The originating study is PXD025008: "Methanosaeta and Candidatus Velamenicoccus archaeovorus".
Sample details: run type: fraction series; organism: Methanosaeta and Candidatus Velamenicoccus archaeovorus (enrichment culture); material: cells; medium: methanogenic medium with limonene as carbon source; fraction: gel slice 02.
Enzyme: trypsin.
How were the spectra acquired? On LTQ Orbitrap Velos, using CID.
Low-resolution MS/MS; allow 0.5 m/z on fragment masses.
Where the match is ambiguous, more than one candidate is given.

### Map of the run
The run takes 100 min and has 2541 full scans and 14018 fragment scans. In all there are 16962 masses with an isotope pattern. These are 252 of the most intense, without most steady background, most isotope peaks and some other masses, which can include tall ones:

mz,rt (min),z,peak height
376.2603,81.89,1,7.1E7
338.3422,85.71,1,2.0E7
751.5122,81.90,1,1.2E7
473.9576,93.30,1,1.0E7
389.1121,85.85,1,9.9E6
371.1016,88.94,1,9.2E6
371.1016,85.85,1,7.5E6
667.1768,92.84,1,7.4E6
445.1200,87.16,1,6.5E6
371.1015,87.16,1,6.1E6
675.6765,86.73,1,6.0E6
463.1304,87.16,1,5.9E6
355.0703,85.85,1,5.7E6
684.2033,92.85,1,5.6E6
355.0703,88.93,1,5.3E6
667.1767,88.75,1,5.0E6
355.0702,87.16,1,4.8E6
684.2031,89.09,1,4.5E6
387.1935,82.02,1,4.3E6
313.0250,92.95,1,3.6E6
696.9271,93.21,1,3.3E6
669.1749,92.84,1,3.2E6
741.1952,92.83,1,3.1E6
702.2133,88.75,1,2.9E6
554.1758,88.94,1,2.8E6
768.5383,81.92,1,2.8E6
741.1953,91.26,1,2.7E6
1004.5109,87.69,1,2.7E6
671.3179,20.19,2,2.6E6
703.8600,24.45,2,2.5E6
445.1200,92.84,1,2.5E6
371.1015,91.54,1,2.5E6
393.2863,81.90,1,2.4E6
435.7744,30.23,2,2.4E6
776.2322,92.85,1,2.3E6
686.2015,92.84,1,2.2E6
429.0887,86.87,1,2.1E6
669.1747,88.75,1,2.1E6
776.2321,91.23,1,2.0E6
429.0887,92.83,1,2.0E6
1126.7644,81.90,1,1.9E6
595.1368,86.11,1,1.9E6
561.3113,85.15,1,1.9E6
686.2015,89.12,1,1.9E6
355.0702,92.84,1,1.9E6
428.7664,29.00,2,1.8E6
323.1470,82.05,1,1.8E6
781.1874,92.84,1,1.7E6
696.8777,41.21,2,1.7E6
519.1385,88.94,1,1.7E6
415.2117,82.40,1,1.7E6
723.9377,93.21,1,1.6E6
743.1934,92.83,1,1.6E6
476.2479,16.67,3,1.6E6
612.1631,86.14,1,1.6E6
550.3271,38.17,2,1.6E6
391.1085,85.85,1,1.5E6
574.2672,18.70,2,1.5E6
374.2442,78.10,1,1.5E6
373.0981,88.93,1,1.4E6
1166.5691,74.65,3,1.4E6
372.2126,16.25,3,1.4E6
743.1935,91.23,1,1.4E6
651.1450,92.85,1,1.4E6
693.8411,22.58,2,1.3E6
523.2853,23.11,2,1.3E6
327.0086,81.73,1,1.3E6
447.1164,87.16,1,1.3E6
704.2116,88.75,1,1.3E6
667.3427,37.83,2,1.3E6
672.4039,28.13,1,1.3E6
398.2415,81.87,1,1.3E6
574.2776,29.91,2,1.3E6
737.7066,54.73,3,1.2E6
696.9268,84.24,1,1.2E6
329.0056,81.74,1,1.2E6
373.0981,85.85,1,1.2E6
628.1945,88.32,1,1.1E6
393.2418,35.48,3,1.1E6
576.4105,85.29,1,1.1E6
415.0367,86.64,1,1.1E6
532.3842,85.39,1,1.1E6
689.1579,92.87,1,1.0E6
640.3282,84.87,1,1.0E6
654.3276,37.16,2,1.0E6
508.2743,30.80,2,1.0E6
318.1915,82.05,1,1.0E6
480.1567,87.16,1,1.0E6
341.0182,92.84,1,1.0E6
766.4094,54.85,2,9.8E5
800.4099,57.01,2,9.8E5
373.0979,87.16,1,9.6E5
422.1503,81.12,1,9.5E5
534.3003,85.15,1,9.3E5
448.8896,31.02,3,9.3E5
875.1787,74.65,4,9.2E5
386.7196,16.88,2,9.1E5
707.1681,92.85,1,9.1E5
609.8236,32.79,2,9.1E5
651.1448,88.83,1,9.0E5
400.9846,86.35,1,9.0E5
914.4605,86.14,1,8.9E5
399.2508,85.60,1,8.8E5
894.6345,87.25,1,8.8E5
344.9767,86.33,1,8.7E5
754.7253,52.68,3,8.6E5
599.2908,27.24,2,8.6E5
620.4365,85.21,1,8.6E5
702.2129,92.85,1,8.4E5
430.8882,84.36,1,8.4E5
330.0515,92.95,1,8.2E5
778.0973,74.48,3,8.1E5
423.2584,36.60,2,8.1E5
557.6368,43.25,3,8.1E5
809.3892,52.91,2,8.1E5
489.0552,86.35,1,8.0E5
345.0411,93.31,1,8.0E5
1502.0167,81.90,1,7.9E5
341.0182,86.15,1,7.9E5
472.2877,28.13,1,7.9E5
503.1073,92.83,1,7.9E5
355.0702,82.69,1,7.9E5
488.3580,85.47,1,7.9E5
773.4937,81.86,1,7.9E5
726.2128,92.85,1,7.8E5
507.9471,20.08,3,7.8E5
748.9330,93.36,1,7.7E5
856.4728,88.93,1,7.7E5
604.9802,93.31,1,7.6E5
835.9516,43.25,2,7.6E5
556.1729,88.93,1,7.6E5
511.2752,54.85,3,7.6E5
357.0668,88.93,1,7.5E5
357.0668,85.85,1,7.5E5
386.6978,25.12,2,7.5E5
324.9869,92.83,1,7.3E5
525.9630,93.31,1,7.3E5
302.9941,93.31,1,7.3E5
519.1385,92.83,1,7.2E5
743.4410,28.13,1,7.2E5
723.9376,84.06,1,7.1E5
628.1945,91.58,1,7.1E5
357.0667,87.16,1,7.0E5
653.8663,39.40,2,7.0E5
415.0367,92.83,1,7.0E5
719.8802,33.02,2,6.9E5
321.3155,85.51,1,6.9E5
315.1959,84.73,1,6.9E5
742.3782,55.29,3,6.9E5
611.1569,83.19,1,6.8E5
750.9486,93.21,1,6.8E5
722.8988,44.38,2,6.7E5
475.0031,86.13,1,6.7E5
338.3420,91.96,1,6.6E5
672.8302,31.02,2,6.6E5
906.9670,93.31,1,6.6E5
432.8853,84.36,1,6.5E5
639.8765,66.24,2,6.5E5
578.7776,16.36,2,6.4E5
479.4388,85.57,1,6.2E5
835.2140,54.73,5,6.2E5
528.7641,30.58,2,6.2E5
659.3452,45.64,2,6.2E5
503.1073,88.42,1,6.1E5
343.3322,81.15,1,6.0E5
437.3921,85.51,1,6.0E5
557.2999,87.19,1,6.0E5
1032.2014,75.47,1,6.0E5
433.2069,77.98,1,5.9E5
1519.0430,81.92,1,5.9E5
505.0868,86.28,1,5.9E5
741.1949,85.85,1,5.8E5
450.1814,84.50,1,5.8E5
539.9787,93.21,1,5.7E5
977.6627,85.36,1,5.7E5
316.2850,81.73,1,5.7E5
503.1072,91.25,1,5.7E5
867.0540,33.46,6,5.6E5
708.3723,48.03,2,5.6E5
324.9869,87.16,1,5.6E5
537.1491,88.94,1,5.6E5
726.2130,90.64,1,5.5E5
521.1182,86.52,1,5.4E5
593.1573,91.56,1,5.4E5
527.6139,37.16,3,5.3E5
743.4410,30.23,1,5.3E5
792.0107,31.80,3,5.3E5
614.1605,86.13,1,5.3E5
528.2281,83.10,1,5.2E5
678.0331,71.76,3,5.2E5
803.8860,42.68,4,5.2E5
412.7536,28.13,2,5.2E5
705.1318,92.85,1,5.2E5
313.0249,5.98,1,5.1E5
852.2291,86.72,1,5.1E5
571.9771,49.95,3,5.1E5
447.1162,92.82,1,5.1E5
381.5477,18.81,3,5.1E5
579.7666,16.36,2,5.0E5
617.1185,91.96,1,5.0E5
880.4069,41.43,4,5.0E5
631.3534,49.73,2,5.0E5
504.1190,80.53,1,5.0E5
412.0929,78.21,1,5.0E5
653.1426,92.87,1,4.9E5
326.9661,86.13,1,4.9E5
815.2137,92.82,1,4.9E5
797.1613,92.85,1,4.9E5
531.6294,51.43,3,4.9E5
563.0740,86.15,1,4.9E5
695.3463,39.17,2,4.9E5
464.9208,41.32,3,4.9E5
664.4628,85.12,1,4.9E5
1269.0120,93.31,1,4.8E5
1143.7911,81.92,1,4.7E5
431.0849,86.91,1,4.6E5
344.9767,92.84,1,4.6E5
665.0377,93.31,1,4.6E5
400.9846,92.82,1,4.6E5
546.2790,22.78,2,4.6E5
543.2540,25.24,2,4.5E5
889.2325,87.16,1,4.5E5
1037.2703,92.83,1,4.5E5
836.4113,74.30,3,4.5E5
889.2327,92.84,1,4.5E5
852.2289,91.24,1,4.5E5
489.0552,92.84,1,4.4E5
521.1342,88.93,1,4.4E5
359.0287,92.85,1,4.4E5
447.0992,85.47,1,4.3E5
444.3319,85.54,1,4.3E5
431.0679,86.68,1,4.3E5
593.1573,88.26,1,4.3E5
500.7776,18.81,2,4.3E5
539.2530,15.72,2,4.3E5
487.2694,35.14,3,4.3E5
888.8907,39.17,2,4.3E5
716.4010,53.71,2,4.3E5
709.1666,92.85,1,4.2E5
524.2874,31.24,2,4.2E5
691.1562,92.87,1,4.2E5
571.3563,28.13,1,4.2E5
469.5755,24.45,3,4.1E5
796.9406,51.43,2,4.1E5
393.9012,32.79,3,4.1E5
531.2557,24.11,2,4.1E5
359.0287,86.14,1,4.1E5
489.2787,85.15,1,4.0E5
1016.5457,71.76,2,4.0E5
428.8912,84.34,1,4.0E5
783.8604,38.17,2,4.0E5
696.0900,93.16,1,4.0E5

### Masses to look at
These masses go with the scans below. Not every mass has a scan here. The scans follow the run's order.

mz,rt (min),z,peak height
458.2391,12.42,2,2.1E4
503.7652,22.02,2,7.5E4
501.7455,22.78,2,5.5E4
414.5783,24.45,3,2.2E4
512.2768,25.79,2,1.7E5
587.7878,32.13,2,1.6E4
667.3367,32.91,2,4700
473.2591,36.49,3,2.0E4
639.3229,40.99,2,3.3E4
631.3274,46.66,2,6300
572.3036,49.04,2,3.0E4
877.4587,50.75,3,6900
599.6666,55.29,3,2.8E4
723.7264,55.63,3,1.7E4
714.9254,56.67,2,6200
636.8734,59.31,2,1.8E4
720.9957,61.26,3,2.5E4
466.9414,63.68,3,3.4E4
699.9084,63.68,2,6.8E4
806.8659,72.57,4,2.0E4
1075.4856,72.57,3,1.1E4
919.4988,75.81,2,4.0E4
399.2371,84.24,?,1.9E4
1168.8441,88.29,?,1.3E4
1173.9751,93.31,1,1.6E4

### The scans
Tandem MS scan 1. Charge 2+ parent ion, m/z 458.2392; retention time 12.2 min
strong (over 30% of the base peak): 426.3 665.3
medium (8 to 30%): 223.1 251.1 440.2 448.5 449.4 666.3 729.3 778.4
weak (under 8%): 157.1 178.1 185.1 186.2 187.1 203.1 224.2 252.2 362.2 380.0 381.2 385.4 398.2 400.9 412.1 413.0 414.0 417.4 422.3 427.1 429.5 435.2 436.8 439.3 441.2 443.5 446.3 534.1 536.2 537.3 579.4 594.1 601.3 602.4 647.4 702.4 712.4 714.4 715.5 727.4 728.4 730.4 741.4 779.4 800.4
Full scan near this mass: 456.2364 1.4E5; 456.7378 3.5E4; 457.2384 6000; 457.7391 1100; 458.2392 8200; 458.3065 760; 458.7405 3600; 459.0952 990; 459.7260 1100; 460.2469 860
Fragment assignments:
y5	665.3
prec-H2O++	449.4
b2	251.1
a2	223.1
y5 isotope	666.3
y6	778.4
y4	536.2
y6 isotope	779.4
b3-H2O	362.2
y4 isotope	537.3
Best match: HIETIM(ox)R
How sure: confident
Other contenders: nothing close

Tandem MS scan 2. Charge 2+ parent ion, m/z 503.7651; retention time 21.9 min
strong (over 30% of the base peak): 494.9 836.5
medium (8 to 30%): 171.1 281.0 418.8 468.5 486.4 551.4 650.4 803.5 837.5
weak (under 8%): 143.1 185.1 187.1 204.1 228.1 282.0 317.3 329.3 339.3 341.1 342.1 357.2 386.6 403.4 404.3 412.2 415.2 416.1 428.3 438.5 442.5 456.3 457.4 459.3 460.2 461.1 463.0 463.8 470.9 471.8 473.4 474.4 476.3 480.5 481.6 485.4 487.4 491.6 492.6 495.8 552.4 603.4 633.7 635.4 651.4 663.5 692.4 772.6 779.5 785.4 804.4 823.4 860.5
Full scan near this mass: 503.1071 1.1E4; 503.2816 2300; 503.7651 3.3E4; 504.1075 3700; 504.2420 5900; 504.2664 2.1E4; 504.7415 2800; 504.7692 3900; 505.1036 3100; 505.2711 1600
Fragment assignments:
y8	836.5
prec-H2O++	494.9
y8 isotope	837.5
y6	650.4
y8++	418.8
y5	551.4
b8	803.5
b2	171.1
y9++	468.5
b4	357.2
b6	603.4
y4	404.3
y2	204.1
b5	456.3
y7	779.5
b8-H2O	785.4
y6 isotope	651.4
b9	860.5
b8 isotope	804.4
y5 isotope	552.4
b5 isotope	457.4
Best match: AVGEVM(ox)SIGK
How sure: confident
Other contenders: nothing close

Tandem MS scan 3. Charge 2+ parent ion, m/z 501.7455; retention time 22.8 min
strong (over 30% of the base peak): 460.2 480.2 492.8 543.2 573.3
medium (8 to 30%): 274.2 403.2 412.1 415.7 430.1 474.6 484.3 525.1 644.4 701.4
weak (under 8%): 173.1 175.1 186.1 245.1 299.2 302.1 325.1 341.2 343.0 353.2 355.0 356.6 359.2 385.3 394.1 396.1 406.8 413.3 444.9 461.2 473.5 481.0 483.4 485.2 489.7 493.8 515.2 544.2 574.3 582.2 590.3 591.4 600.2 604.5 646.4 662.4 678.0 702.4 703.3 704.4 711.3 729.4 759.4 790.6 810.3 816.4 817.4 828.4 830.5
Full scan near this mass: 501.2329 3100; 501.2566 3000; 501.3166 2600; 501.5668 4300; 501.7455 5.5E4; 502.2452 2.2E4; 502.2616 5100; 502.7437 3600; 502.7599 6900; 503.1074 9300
Fragment assignments:
y4	460.2
y5	573.3
b6	543.2
prec-H2O++	492.8
b5	430.1
y7	701.4
b5-H2O	412.1
b6-H2O	525.1
y8++	415.7
y2	274.2
y3	403.2
y6	644.4
y4 isotope	461.2
b8	729.4
y5 isotope	574.3
b7	600.2
b9	828.4
b6 isotope	544.2
b3	302.1
y8	830.5
a6	515.2
b2	173.1
b8-H2O	711.3
y1	175.1
b7-H2O	582.2
y7 isotope	702.4
b5-H2O isotope	413.3
b9-H2O	810.3
y3-H2O	385.3
b4	359.2
Best match: GDEGAIGEVR
How sure: confident
Other contenders: nothing close

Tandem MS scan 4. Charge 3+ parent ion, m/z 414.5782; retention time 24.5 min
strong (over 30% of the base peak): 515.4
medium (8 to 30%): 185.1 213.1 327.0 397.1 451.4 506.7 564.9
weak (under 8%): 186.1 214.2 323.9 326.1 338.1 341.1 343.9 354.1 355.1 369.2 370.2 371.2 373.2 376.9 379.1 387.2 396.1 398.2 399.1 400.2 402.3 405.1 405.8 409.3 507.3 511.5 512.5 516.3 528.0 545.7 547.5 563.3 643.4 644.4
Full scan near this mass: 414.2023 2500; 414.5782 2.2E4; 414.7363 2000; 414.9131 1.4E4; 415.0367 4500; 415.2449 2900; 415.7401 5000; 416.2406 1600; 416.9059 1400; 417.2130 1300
Fragment assignments:
y9++	515.4
y10++	564.9
y8++	451.4
y9-H2O++ or y9-NH3++	506.7
a2	185.1
b2	213.1
b3	341.1
Best match: IVQGVVIDKDR
How sure: probable
Other contenders: nothing close

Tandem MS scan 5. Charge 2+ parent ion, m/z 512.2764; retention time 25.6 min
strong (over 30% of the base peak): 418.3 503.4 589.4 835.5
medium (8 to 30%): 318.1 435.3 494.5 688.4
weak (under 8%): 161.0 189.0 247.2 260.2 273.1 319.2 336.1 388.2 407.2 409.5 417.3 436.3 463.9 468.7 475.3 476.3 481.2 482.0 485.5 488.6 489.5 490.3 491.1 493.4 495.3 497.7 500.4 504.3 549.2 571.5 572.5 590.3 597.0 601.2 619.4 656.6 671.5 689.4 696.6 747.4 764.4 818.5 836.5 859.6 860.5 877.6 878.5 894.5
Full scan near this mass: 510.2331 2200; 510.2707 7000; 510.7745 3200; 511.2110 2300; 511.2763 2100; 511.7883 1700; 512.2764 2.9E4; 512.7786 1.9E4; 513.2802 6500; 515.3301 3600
Fragment assignments:
prec-H2O++	503.4
y7	835.5
y7++	418.3
y5	589.4
y6	688.4
b3-H2O	318.1
b4	435.3
y4	475.3
y7 isotope	836.5
b2	189.0
b3	336.1
y8++	468.7
y6 isotope	689.4
a4	407.2
b8	877.6
y5 isotope	590.3
b5	549.2
b8-NH3	860.5
y2	260.2
y7-NH3	818.5
y4 isotope	476.3
b4 isotope	436.3
b8 isotope	878.5
Best match: STFVNSQLK
How sure: confident
Other contenders: nothing close

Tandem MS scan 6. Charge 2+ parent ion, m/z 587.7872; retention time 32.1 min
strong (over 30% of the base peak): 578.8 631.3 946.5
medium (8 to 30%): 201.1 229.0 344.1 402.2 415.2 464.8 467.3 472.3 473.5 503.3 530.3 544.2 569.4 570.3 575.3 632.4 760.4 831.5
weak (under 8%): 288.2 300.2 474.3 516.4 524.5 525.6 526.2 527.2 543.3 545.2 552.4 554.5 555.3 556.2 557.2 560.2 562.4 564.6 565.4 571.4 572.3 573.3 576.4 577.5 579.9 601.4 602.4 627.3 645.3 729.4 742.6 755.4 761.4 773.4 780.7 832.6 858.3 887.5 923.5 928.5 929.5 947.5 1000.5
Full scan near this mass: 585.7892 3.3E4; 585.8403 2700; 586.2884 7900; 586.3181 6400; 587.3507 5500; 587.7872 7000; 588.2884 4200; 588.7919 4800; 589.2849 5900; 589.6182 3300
Fragment assignments:
prec-H2O++	578.8
y8	946.5
y5	631.3
y6	760.4
b5	544.2
y4	530.3
y3	402.2
y7	831.5
b3	344.1
b2	229.0
a2	201.1
b4	415.2
y8-H2O++	464.8
y5 isotope	632.4
y8 isotope	947.5
b9	1000.5
y6 isotope	761.4
b7	773.4
b6	645.3
y7 isotope	832.6
y8-NH3	929.5
y8-H2O	928.5
b5-H2O	526.2
b8	887.5
y2	288.2
b6-H2O	627.3
b5 isotope	545.2
Best match: DIDAETQNLR
How sure: confident
Other contenders: nothing close

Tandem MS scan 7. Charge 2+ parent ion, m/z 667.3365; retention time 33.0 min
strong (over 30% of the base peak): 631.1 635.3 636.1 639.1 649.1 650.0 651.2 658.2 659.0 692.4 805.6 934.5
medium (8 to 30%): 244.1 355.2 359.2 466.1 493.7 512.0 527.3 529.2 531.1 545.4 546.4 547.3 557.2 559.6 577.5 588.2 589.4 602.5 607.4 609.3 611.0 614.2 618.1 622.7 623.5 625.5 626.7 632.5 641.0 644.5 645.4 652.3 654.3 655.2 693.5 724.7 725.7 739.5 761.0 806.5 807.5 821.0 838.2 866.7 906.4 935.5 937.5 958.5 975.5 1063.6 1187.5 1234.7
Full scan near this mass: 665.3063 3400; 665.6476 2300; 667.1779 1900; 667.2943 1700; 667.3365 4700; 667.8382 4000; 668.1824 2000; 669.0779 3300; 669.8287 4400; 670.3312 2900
Fragment assignments:
prec-H2O++	658.2
y8	934.5
y7	805.6
y6	692.4
y7 isotope	806.5
y10++	589.4
y8 isotope	935.5
y5	545.4
y11++	618.1
b5	529.2
y6 isotope	693.5
y9	1063.6
b9	975.5
b9-NH3	958.5
b11	1187.5
y3	359.2
y11	1234.7
y5 isotope	546.4
y5-H2O	527.3
Best match: VGNEELM(ox)GEVIK
How sure: confident
Other contenders: nothing close

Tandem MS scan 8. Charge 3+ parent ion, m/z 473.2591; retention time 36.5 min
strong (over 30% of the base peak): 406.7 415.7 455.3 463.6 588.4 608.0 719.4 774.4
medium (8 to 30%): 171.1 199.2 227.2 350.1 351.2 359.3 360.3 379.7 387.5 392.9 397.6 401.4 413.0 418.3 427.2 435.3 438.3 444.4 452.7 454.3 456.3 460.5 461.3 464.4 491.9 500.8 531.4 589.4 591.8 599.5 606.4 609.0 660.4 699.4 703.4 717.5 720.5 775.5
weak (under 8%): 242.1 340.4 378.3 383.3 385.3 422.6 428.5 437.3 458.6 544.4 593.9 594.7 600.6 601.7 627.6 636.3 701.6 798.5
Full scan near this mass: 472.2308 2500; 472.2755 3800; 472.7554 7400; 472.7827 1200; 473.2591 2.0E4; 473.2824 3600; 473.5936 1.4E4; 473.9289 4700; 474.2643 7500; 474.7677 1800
Fragment assignments:
y6	588.4
b8++	415.7
b8-H2O++	406.7
b7	717.5
y5	531.4
b9-H2O++ or y13+++	435.3
b9++	444.4
y4	418.3
y7++	351.2
b10++	500.8
y8++	379.7
b7++	359.3
y6 isotope	589.4
b6	660.4
y7	701.6
b13++	636.3
b13-H2O++	627.6
b11++	544.4
Best match: DRTEGTGLGLSIAK
How sure: confident
Other contenders: nothing close

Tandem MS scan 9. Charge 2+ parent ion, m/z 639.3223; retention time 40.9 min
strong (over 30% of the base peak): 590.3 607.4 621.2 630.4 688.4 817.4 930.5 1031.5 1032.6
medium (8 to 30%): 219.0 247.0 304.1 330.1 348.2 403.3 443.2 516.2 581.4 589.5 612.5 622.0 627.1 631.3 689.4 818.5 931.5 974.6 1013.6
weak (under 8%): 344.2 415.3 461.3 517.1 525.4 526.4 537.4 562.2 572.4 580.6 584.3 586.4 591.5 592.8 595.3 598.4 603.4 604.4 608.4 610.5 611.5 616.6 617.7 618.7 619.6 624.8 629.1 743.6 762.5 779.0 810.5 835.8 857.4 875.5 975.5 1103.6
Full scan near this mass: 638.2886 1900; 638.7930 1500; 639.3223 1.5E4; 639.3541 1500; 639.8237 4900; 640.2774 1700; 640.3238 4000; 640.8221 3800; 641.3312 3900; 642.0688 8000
Fragment assignments:
prec-H2O++	630.4
y9	1031.5
y6	688.4
y7	817.4
y8	930.5
y9 isotope	1032.6
b5	590.3
b2	247.0
y6 isotope	689.4
y8 isotope	931.5
y4 or y9++	516.2
y7 isotope	818.5
b4-H2O	443.2
a2	219.0
b3	348.2
y5	631.3
b9	974.6
y2	304.1
b3-H2O	330.1
y3	403.3
y9-H2O	1013.6
b10	1103.6
b4	461.3
b5-H2O	572.4
b5 isotope	591.5
b8	875.5
b9 isotope	975.5
b8-H2O	857.4
Best match: M(ox)VTLEGDLVER
How sure: confident
Other contenders: nothing close

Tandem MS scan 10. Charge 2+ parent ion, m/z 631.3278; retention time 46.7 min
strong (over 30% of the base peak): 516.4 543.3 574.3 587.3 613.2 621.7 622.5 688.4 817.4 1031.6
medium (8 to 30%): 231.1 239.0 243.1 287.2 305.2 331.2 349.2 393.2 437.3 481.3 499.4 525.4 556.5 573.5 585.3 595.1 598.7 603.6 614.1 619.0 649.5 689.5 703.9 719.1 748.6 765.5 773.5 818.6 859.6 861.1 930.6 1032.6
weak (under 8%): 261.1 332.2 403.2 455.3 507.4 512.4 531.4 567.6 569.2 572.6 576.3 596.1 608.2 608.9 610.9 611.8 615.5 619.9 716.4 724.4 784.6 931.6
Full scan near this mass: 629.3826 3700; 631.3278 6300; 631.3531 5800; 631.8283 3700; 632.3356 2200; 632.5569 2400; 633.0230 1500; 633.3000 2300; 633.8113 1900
Compared with scan 9, the neutral mass is about 15.99 Da lighter. Shared peaks include that scan's y3, y6, y7, y8 and y9. Moved by the same mass: scan 9's b2 to 231.1, b3 to 332.2, b5 to 574.3, b8 to 859.6.
Fragment assignments:
prec-H2O++	622.5
y9	1031.6
y6	688.4
y7	817.4
b5	574.3
y4	516.4
y8	930.6
y9 isotope	1032.6
y2-NH3	287.2
y7 isotope	818.6
y6 isotope	689.5
b8	859.6
y4-NH3	499.4
b2	231.1
y3	403.2
b3	332.2
y9-H2O++	507.4
y8 isotope	931.6
Best match: MVTLEGDLVER
How sure: confident
Other contenders: nothing close

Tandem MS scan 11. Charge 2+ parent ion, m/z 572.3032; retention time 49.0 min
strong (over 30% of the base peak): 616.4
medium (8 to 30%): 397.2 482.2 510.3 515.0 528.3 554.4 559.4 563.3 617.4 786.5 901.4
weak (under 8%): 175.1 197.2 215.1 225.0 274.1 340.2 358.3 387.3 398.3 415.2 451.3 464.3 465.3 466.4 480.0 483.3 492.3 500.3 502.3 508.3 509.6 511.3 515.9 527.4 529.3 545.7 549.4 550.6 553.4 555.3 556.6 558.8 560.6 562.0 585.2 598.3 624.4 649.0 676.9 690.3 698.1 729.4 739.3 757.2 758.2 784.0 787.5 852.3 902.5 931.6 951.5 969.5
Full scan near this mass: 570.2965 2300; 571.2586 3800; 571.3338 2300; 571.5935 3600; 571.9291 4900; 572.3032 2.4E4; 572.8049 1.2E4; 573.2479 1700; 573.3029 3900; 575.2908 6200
Fragment assignments:
y6	616.4
y5	559.4
b5-H2O	510.3
y6 isotope	617.4
b4-H2O	397.2
b5	528.3
y9	901.4
prec-H2O++	563.3
y8	786.5
y5 isotope	560.6
y7	729.4
b10-H2O	951.5
y9++	451.3
y9 isotope	902.5
b7-H2O	624.4
a5	500.3
y4	502.3
b5-H2O isotope	511.3
b8-H2O	739.3
b3-H2O	340.2
y1	175.1
b9-H2O	852.3
b4	415.2
y2	274.1
y8 isotope	787.5
b4-H2O isotope	398.3
b5 isotope	529.3
b10	969.5
b6	585.2
Best match: ELDGLGGDLVR
How sure: confident
Other contenders: nothing close

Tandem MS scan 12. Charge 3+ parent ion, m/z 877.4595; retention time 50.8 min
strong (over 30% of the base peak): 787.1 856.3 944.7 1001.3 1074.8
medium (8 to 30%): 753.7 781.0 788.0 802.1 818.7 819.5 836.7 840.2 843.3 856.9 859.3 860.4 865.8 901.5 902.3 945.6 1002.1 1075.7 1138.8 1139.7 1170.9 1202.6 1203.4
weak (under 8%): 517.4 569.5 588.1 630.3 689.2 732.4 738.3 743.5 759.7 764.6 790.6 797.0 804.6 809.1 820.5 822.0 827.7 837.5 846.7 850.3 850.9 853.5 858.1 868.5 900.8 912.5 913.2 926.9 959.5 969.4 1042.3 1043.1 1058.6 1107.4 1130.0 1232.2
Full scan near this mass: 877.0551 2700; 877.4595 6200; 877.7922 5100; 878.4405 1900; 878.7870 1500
Fragment assignments:
y17++	944.7
y14++	787.1
y18++	1001.3
y19++	1074.8
b16++	856.3
y15++	836.7
y22++	1202.6
y20++	1138.8
y22+++	802.1
b7	743.5
b10	1058.6
b6	630.3
b9	959.5
Best match: LLGAQM(ox)ISEVPVSDRVNEM(ox)AVAIR
How sure: confident
Other contenders: nothing close

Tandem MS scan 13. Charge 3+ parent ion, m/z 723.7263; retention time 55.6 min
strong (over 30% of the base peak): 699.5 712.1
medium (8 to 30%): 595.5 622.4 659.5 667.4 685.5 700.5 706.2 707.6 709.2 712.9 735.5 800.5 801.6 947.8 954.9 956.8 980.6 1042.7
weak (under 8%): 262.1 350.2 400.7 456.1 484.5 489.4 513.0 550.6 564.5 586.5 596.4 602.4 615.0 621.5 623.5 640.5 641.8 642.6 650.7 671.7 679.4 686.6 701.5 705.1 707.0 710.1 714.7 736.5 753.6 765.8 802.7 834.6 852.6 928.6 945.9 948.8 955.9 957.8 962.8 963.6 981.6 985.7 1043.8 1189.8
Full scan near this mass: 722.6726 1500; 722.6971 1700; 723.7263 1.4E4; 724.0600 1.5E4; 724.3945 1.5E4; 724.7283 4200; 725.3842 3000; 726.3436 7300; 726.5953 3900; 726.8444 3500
Fragment assignments:
y6	699.5
y6 isotope	700.5
y7	800.5
y18-H2O++	947.8
y13++	709.2
b13++	685.5
y11++	595.5
y18++	956.8
y10	1042.7
b18++	954.9
b7-H2O	735.5
y12++	659.5
y7 isotope	801.6
b9	980.6
b6-H2O	622.4
y9	985.7
y4	489.4
y10 isotope	1043.8
b10++	564.5
y11	1189.8
y5	602.4
b8	852.6
b12++	621.5
b6	640.5
b7	753.6
y8	928.6
b9 isotope	981.6
Best match: EKPEGVIVQFGGQTPLNISR
How sure: confident
Other contenders: nothing close

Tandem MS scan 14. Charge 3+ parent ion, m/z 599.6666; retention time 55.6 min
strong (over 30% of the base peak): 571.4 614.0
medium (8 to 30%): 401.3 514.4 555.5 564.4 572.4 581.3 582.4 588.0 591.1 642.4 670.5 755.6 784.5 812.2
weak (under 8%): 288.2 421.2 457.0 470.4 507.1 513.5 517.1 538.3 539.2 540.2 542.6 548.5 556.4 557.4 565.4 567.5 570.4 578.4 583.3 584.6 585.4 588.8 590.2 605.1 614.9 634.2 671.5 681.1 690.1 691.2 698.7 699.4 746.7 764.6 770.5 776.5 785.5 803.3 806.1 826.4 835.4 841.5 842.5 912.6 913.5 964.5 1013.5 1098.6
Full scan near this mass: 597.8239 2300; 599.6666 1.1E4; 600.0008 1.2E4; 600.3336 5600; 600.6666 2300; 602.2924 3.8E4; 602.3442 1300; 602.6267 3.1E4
Fragment assignments:
y5	571.4
b12++	614.0
y5 isotope	572.4
b11++	564.4
y7	784.5
y4	514.4
y3	401.3
b15++	755.6
b11-H2O++	555.5
b6 or b13++	642.4
b16++	812.2
y6	670.5
b7	770.5
b4	470.4
b5	585.4
b8	841.5
y2	288.2
y7 isotope	785.5
y11++	578.4
b10	1013.5
y6 isotope	671.5
b8 isotope	842.5
Best match: KLLDDGQAGDNVGLLLR
How sure: confident
Other contenders: nothing close

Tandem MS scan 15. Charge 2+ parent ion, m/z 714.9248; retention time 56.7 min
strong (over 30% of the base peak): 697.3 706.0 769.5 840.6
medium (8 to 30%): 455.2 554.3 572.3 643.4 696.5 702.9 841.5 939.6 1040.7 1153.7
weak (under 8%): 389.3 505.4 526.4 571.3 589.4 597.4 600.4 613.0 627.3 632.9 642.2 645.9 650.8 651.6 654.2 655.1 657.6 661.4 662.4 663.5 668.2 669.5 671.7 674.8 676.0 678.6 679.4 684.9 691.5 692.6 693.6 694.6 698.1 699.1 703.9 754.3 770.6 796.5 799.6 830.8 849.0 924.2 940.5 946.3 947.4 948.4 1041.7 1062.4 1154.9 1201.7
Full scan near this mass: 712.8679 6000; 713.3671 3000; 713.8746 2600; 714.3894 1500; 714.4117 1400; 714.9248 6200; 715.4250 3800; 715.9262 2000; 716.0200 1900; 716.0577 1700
Fragment assignments:
prec-H2O++	706.0
y8	840.6
y7	769.5
y9	939.6
b6-NH3	643.4
y10	1040.7
b5-NH3	572.3
y5-NH3	554.3
y11	1153.7
y7 isotope	770.6
b3	389.3
y10 isotope	1041.7
y9 isotope	940.5
y11 isotope	1154.9
b5	589.4
Best match: QFLTVAPTTLPIK
How sure: confident
Other contenders: nothing close

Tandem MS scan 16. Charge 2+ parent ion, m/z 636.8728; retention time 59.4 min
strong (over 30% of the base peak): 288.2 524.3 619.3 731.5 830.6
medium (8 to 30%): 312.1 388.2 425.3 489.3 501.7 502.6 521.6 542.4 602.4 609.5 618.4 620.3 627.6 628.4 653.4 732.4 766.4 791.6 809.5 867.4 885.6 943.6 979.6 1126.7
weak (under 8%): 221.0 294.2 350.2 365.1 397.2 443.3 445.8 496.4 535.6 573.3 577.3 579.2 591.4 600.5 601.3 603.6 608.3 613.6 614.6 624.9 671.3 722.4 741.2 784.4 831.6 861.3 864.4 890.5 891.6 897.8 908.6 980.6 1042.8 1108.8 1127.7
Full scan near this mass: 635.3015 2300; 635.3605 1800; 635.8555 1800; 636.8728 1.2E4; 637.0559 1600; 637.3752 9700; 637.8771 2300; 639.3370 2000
Fragment assignments:
y6	731.5
y7	830.6
b5-H2O	524.3
y5	602.4
y4	489.3
y8	943.6
b4-H2O	425.3
y6 isotope	732.4
y3	388.2
b8-H2O	867.4
b5	542.4
b8	885.6
b6-H2O	653.4
b10	1126.7
b7-H2O	766.4
b3-H2O	312.1
y5 isotope	603.6
b7	784.4
y7 isotope	831.6
b4	443.3
y9	1042.8
b10-H2O	1108.8
b10 isotope	1127.7
b6	671.3
Best match: ETVLVEITQLK
How sure: confident
Other contenders: nothing close

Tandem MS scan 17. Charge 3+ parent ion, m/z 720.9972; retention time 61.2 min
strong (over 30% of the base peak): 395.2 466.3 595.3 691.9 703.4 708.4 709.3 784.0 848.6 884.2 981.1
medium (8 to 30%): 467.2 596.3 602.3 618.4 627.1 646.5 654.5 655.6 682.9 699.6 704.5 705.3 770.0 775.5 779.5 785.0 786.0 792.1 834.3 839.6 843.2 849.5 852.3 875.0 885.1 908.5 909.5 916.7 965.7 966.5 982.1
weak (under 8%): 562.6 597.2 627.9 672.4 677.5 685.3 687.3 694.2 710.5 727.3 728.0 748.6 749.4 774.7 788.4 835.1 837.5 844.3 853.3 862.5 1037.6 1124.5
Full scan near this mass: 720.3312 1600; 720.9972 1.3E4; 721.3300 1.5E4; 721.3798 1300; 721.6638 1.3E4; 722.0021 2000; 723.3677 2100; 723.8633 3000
Fragment assignments:
y5	595.3
b15++	848.6
b14++	784.0
y4	466.3
b16++	884.2
y6	708.4
b12++	691.9
y3	395.2
y17++	981.1
y12++	655.6
b17++	965.7
y5 isotope	596.3
y7	779.5
y16++	916.7
b7	852.3
y17+++	654.5
y8	908.5
b6	705.3
y11++ or b11++	627.1
b16-H2O++	875.0
b15-H2O++	839.6
y4 isotope	467.2
b12-H2O++	682.9
y15++	843.2
y12-H2O++	646.5
b7 isotope	853.3
b6-H2O	687.3
b13++	727.3
Best match: AEEM(ox)DLFGKSEEALEAYGR
How sure: confident
Other contenders: nothing close

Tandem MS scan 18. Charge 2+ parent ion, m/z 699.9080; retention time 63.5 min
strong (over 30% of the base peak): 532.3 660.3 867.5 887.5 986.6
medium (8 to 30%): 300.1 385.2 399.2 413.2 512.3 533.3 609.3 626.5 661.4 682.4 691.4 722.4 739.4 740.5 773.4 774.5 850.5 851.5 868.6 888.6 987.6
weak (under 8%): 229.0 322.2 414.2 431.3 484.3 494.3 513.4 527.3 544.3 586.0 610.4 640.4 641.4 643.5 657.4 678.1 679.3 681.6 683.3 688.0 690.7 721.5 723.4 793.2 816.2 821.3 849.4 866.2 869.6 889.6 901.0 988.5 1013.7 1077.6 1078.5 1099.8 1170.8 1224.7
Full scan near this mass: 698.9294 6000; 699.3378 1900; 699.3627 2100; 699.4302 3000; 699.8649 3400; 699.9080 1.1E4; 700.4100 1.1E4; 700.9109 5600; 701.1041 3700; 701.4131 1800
Fragment assignments:
y4	532.3
y5	660.3
y7	887.5
y8	986.6
b8	867.5
y4 isotope	533.3
y7 isotope	888.6
y8 isotope	987.6
b7	739.4
y5 isotope	661.4
y6	773.4
b8-NH3	850.5
b8 isotope	868.6
b4	413.2
b7-NH3	722.4
b5	512.3
b3	300.1
b6-NH3	609.3
b6	626.5
y6 isotope	774.5
a4	385.2
b8-NH3 isotope	851.5
b7 isotope	740.5
b7-NH3 isotope	723.4
y10++	586.0
y2	322.2
y9	1099.8
b6-NH3 isotope	610.4
b2	229.0
a5	484.3
b8-H2O	849.4
b10	1077.6
b11	1224.7
b4 isotope	414.2
b7-H2O	721.5
b10 isotope	1078.5
b5 isotope	513.4
b5-H2O	494.3
Best match: VEAIVNLQPIFR
How sure: confident
Other contenders: nothing close

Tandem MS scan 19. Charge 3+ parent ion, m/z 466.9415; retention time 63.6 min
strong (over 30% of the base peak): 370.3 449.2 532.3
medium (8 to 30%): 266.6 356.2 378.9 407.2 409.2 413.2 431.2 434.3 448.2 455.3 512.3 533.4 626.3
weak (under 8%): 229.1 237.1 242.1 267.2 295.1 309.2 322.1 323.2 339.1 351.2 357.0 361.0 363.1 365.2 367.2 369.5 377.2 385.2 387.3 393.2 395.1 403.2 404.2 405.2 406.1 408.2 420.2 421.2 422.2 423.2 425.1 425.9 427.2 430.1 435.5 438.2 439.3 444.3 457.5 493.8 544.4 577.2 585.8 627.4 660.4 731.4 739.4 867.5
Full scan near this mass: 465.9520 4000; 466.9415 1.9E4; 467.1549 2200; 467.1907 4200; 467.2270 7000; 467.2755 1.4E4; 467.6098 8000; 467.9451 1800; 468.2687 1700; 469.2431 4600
Same neutral mass as scan 18, at another charge and at about the same time. Shared peaks include that scan's b4, b5, b6, b7, b8, y2, y4 and y5.
Fragment assignments:
y4	532.3
b7++	370.3
b4	413.2
b6	626.3
y6-NH3++	378.9
b8++	434.3
y4++	266.6
y4 isotope	533.4
b5	512.3
y5	660.4
b7	739.4
y2	322.1
y6++	387.3
b8	867.5
b6 isotope	627.4
y7++	444.3
y8++	493.8
b2	229.1
Best match: VEAIVNLQPIFR
How sure: confident
Other contenders: nothing close

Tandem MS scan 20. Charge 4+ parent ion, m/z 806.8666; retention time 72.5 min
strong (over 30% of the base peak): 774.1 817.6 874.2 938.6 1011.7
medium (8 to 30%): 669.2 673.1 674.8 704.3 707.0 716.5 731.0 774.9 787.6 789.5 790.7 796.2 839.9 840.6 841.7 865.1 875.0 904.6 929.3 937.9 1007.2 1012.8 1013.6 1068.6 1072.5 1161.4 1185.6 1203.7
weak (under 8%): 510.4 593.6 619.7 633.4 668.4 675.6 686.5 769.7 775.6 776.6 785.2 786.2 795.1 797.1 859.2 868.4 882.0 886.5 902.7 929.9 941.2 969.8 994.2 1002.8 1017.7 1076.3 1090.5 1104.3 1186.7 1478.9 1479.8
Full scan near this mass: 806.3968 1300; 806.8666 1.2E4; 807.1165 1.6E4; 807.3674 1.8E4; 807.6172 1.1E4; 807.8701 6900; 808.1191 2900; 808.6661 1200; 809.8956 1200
Fragment assignments:
y14++	774.1
y16++	874.2
y18++	1011.7
y15++	817.6
b15-H2O++ or b8-H2O	787.6
y18+++	674.8
y13++	716.5
y17++	937.9
y24+++ or y16-H2O++	865.1
b16++	839.9
y21++	1161.4
b7	704.3
b9	904.6
b12	1203.7
b12-H2O	1185.6
y12++	673.1
b11-H2O	1072.5
b9-H2O	886.5
b12-H2O isotope	1186.7
y25+++	902.7
b7-H2O	686.5
b14 isotope	1479.8
b14	1478.9
b11	1090.5
b6	633.4
Best match: STESDLATVDAIFQISDSPESVEEGEM(ox)HGK
How sure: confident
Other contenders: nothing close

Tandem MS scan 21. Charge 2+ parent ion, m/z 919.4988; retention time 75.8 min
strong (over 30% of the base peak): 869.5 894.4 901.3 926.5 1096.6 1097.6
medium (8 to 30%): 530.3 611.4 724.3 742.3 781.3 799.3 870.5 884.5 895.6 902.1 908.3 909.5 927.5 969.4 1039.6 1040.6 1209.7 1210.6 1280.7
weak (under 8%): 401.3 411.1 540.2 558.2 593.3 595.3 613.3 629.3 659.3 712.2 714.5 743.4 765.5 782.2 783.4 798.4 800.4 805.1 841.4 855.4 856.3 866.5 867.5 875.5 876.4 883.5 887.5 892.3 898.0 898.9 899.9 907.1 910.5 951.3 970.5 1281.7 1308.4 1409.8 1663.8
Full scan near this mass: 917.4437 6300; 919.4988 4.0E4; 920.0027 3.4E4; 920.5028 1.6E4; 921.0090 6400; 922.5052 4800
Fragment assignments:
y10	1096.6
y7	869.5
y8	926.5
b9-H2O	894.4
y10 isotope	1097.6
y9	1039.6
y8 isotope	927.5
y11	1209.7
b8	799.3
b7	742.3
b10	969.4
b8-H2O	781.3
y7 isotope	870.5
b6-H2O	611.4
y4	530.3
y9 isotope	1040.6
b7-H2O	724.3
y12	1280.7
y11 isotope	1210.6
a9	884.5
y8-NH3	909.5
b8 isotope	800.4
y5	659.3
b6	629.3
b10 isotope	970.5
b5-H2O	540.2
y12 isotope	1281.7
b7 isotope	743.4
y15++	798.4
y3	401.3
a7	714.5
b16	1663.8
y13	1409.8
b4-H2O	411.1
b5	558.2
b8-H2O isotope	782.2
Best match: ELADEALGLGPLEELLR
How sure: confident
Other contenders: nothing close

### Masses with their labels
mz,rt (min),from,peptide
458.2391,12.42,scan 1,HIETIM(ox)R
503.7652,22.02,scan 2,AVGEVM(ox)SIGK
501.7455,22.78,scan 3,GDEGAIGEVR
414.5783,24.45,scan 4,IVQGVVIDKDR
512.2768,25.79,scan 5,STFVNSQLK
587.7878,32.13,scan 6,DIDAETQNLR
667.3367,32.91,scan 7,VGNEELM(ox)GEVIK
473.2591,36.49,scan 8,DRTEGTGLGLSIAK
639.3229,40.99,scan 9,M(ox)VTLEGDLVER
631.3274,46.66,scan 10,MVTLEGDLVER
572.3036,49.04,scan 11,ELDGLGGDLVR
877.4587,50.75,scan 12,LLGAQM(ox)ISEVPVSDRVNEM(ox)AVAIR
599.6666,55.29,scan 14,KLLDDGQAGDNVGLLLR
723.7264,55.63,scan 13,EKPEGVIVQFGGQTPLNISR
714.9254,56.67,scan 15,QFLTVAPTTLPIK
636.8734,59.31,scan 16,ETVLVEITQLK
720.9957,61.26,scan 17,AEEM(ox)DLFGKSEEALEAYGR
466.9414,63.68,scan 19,VEAIVNLQPIFR
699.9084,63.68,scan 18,VEAIVNLQPIFR
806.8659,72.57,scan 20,STESDLATVDAIFQISDSPESVEEGEM(ox)HGK
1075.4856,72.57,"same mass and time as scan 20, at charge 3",STESDLATVDAIFQISDSPESVEEGEM(ox)HGK
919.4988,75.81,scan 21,ELADEALGLGPLEELLR
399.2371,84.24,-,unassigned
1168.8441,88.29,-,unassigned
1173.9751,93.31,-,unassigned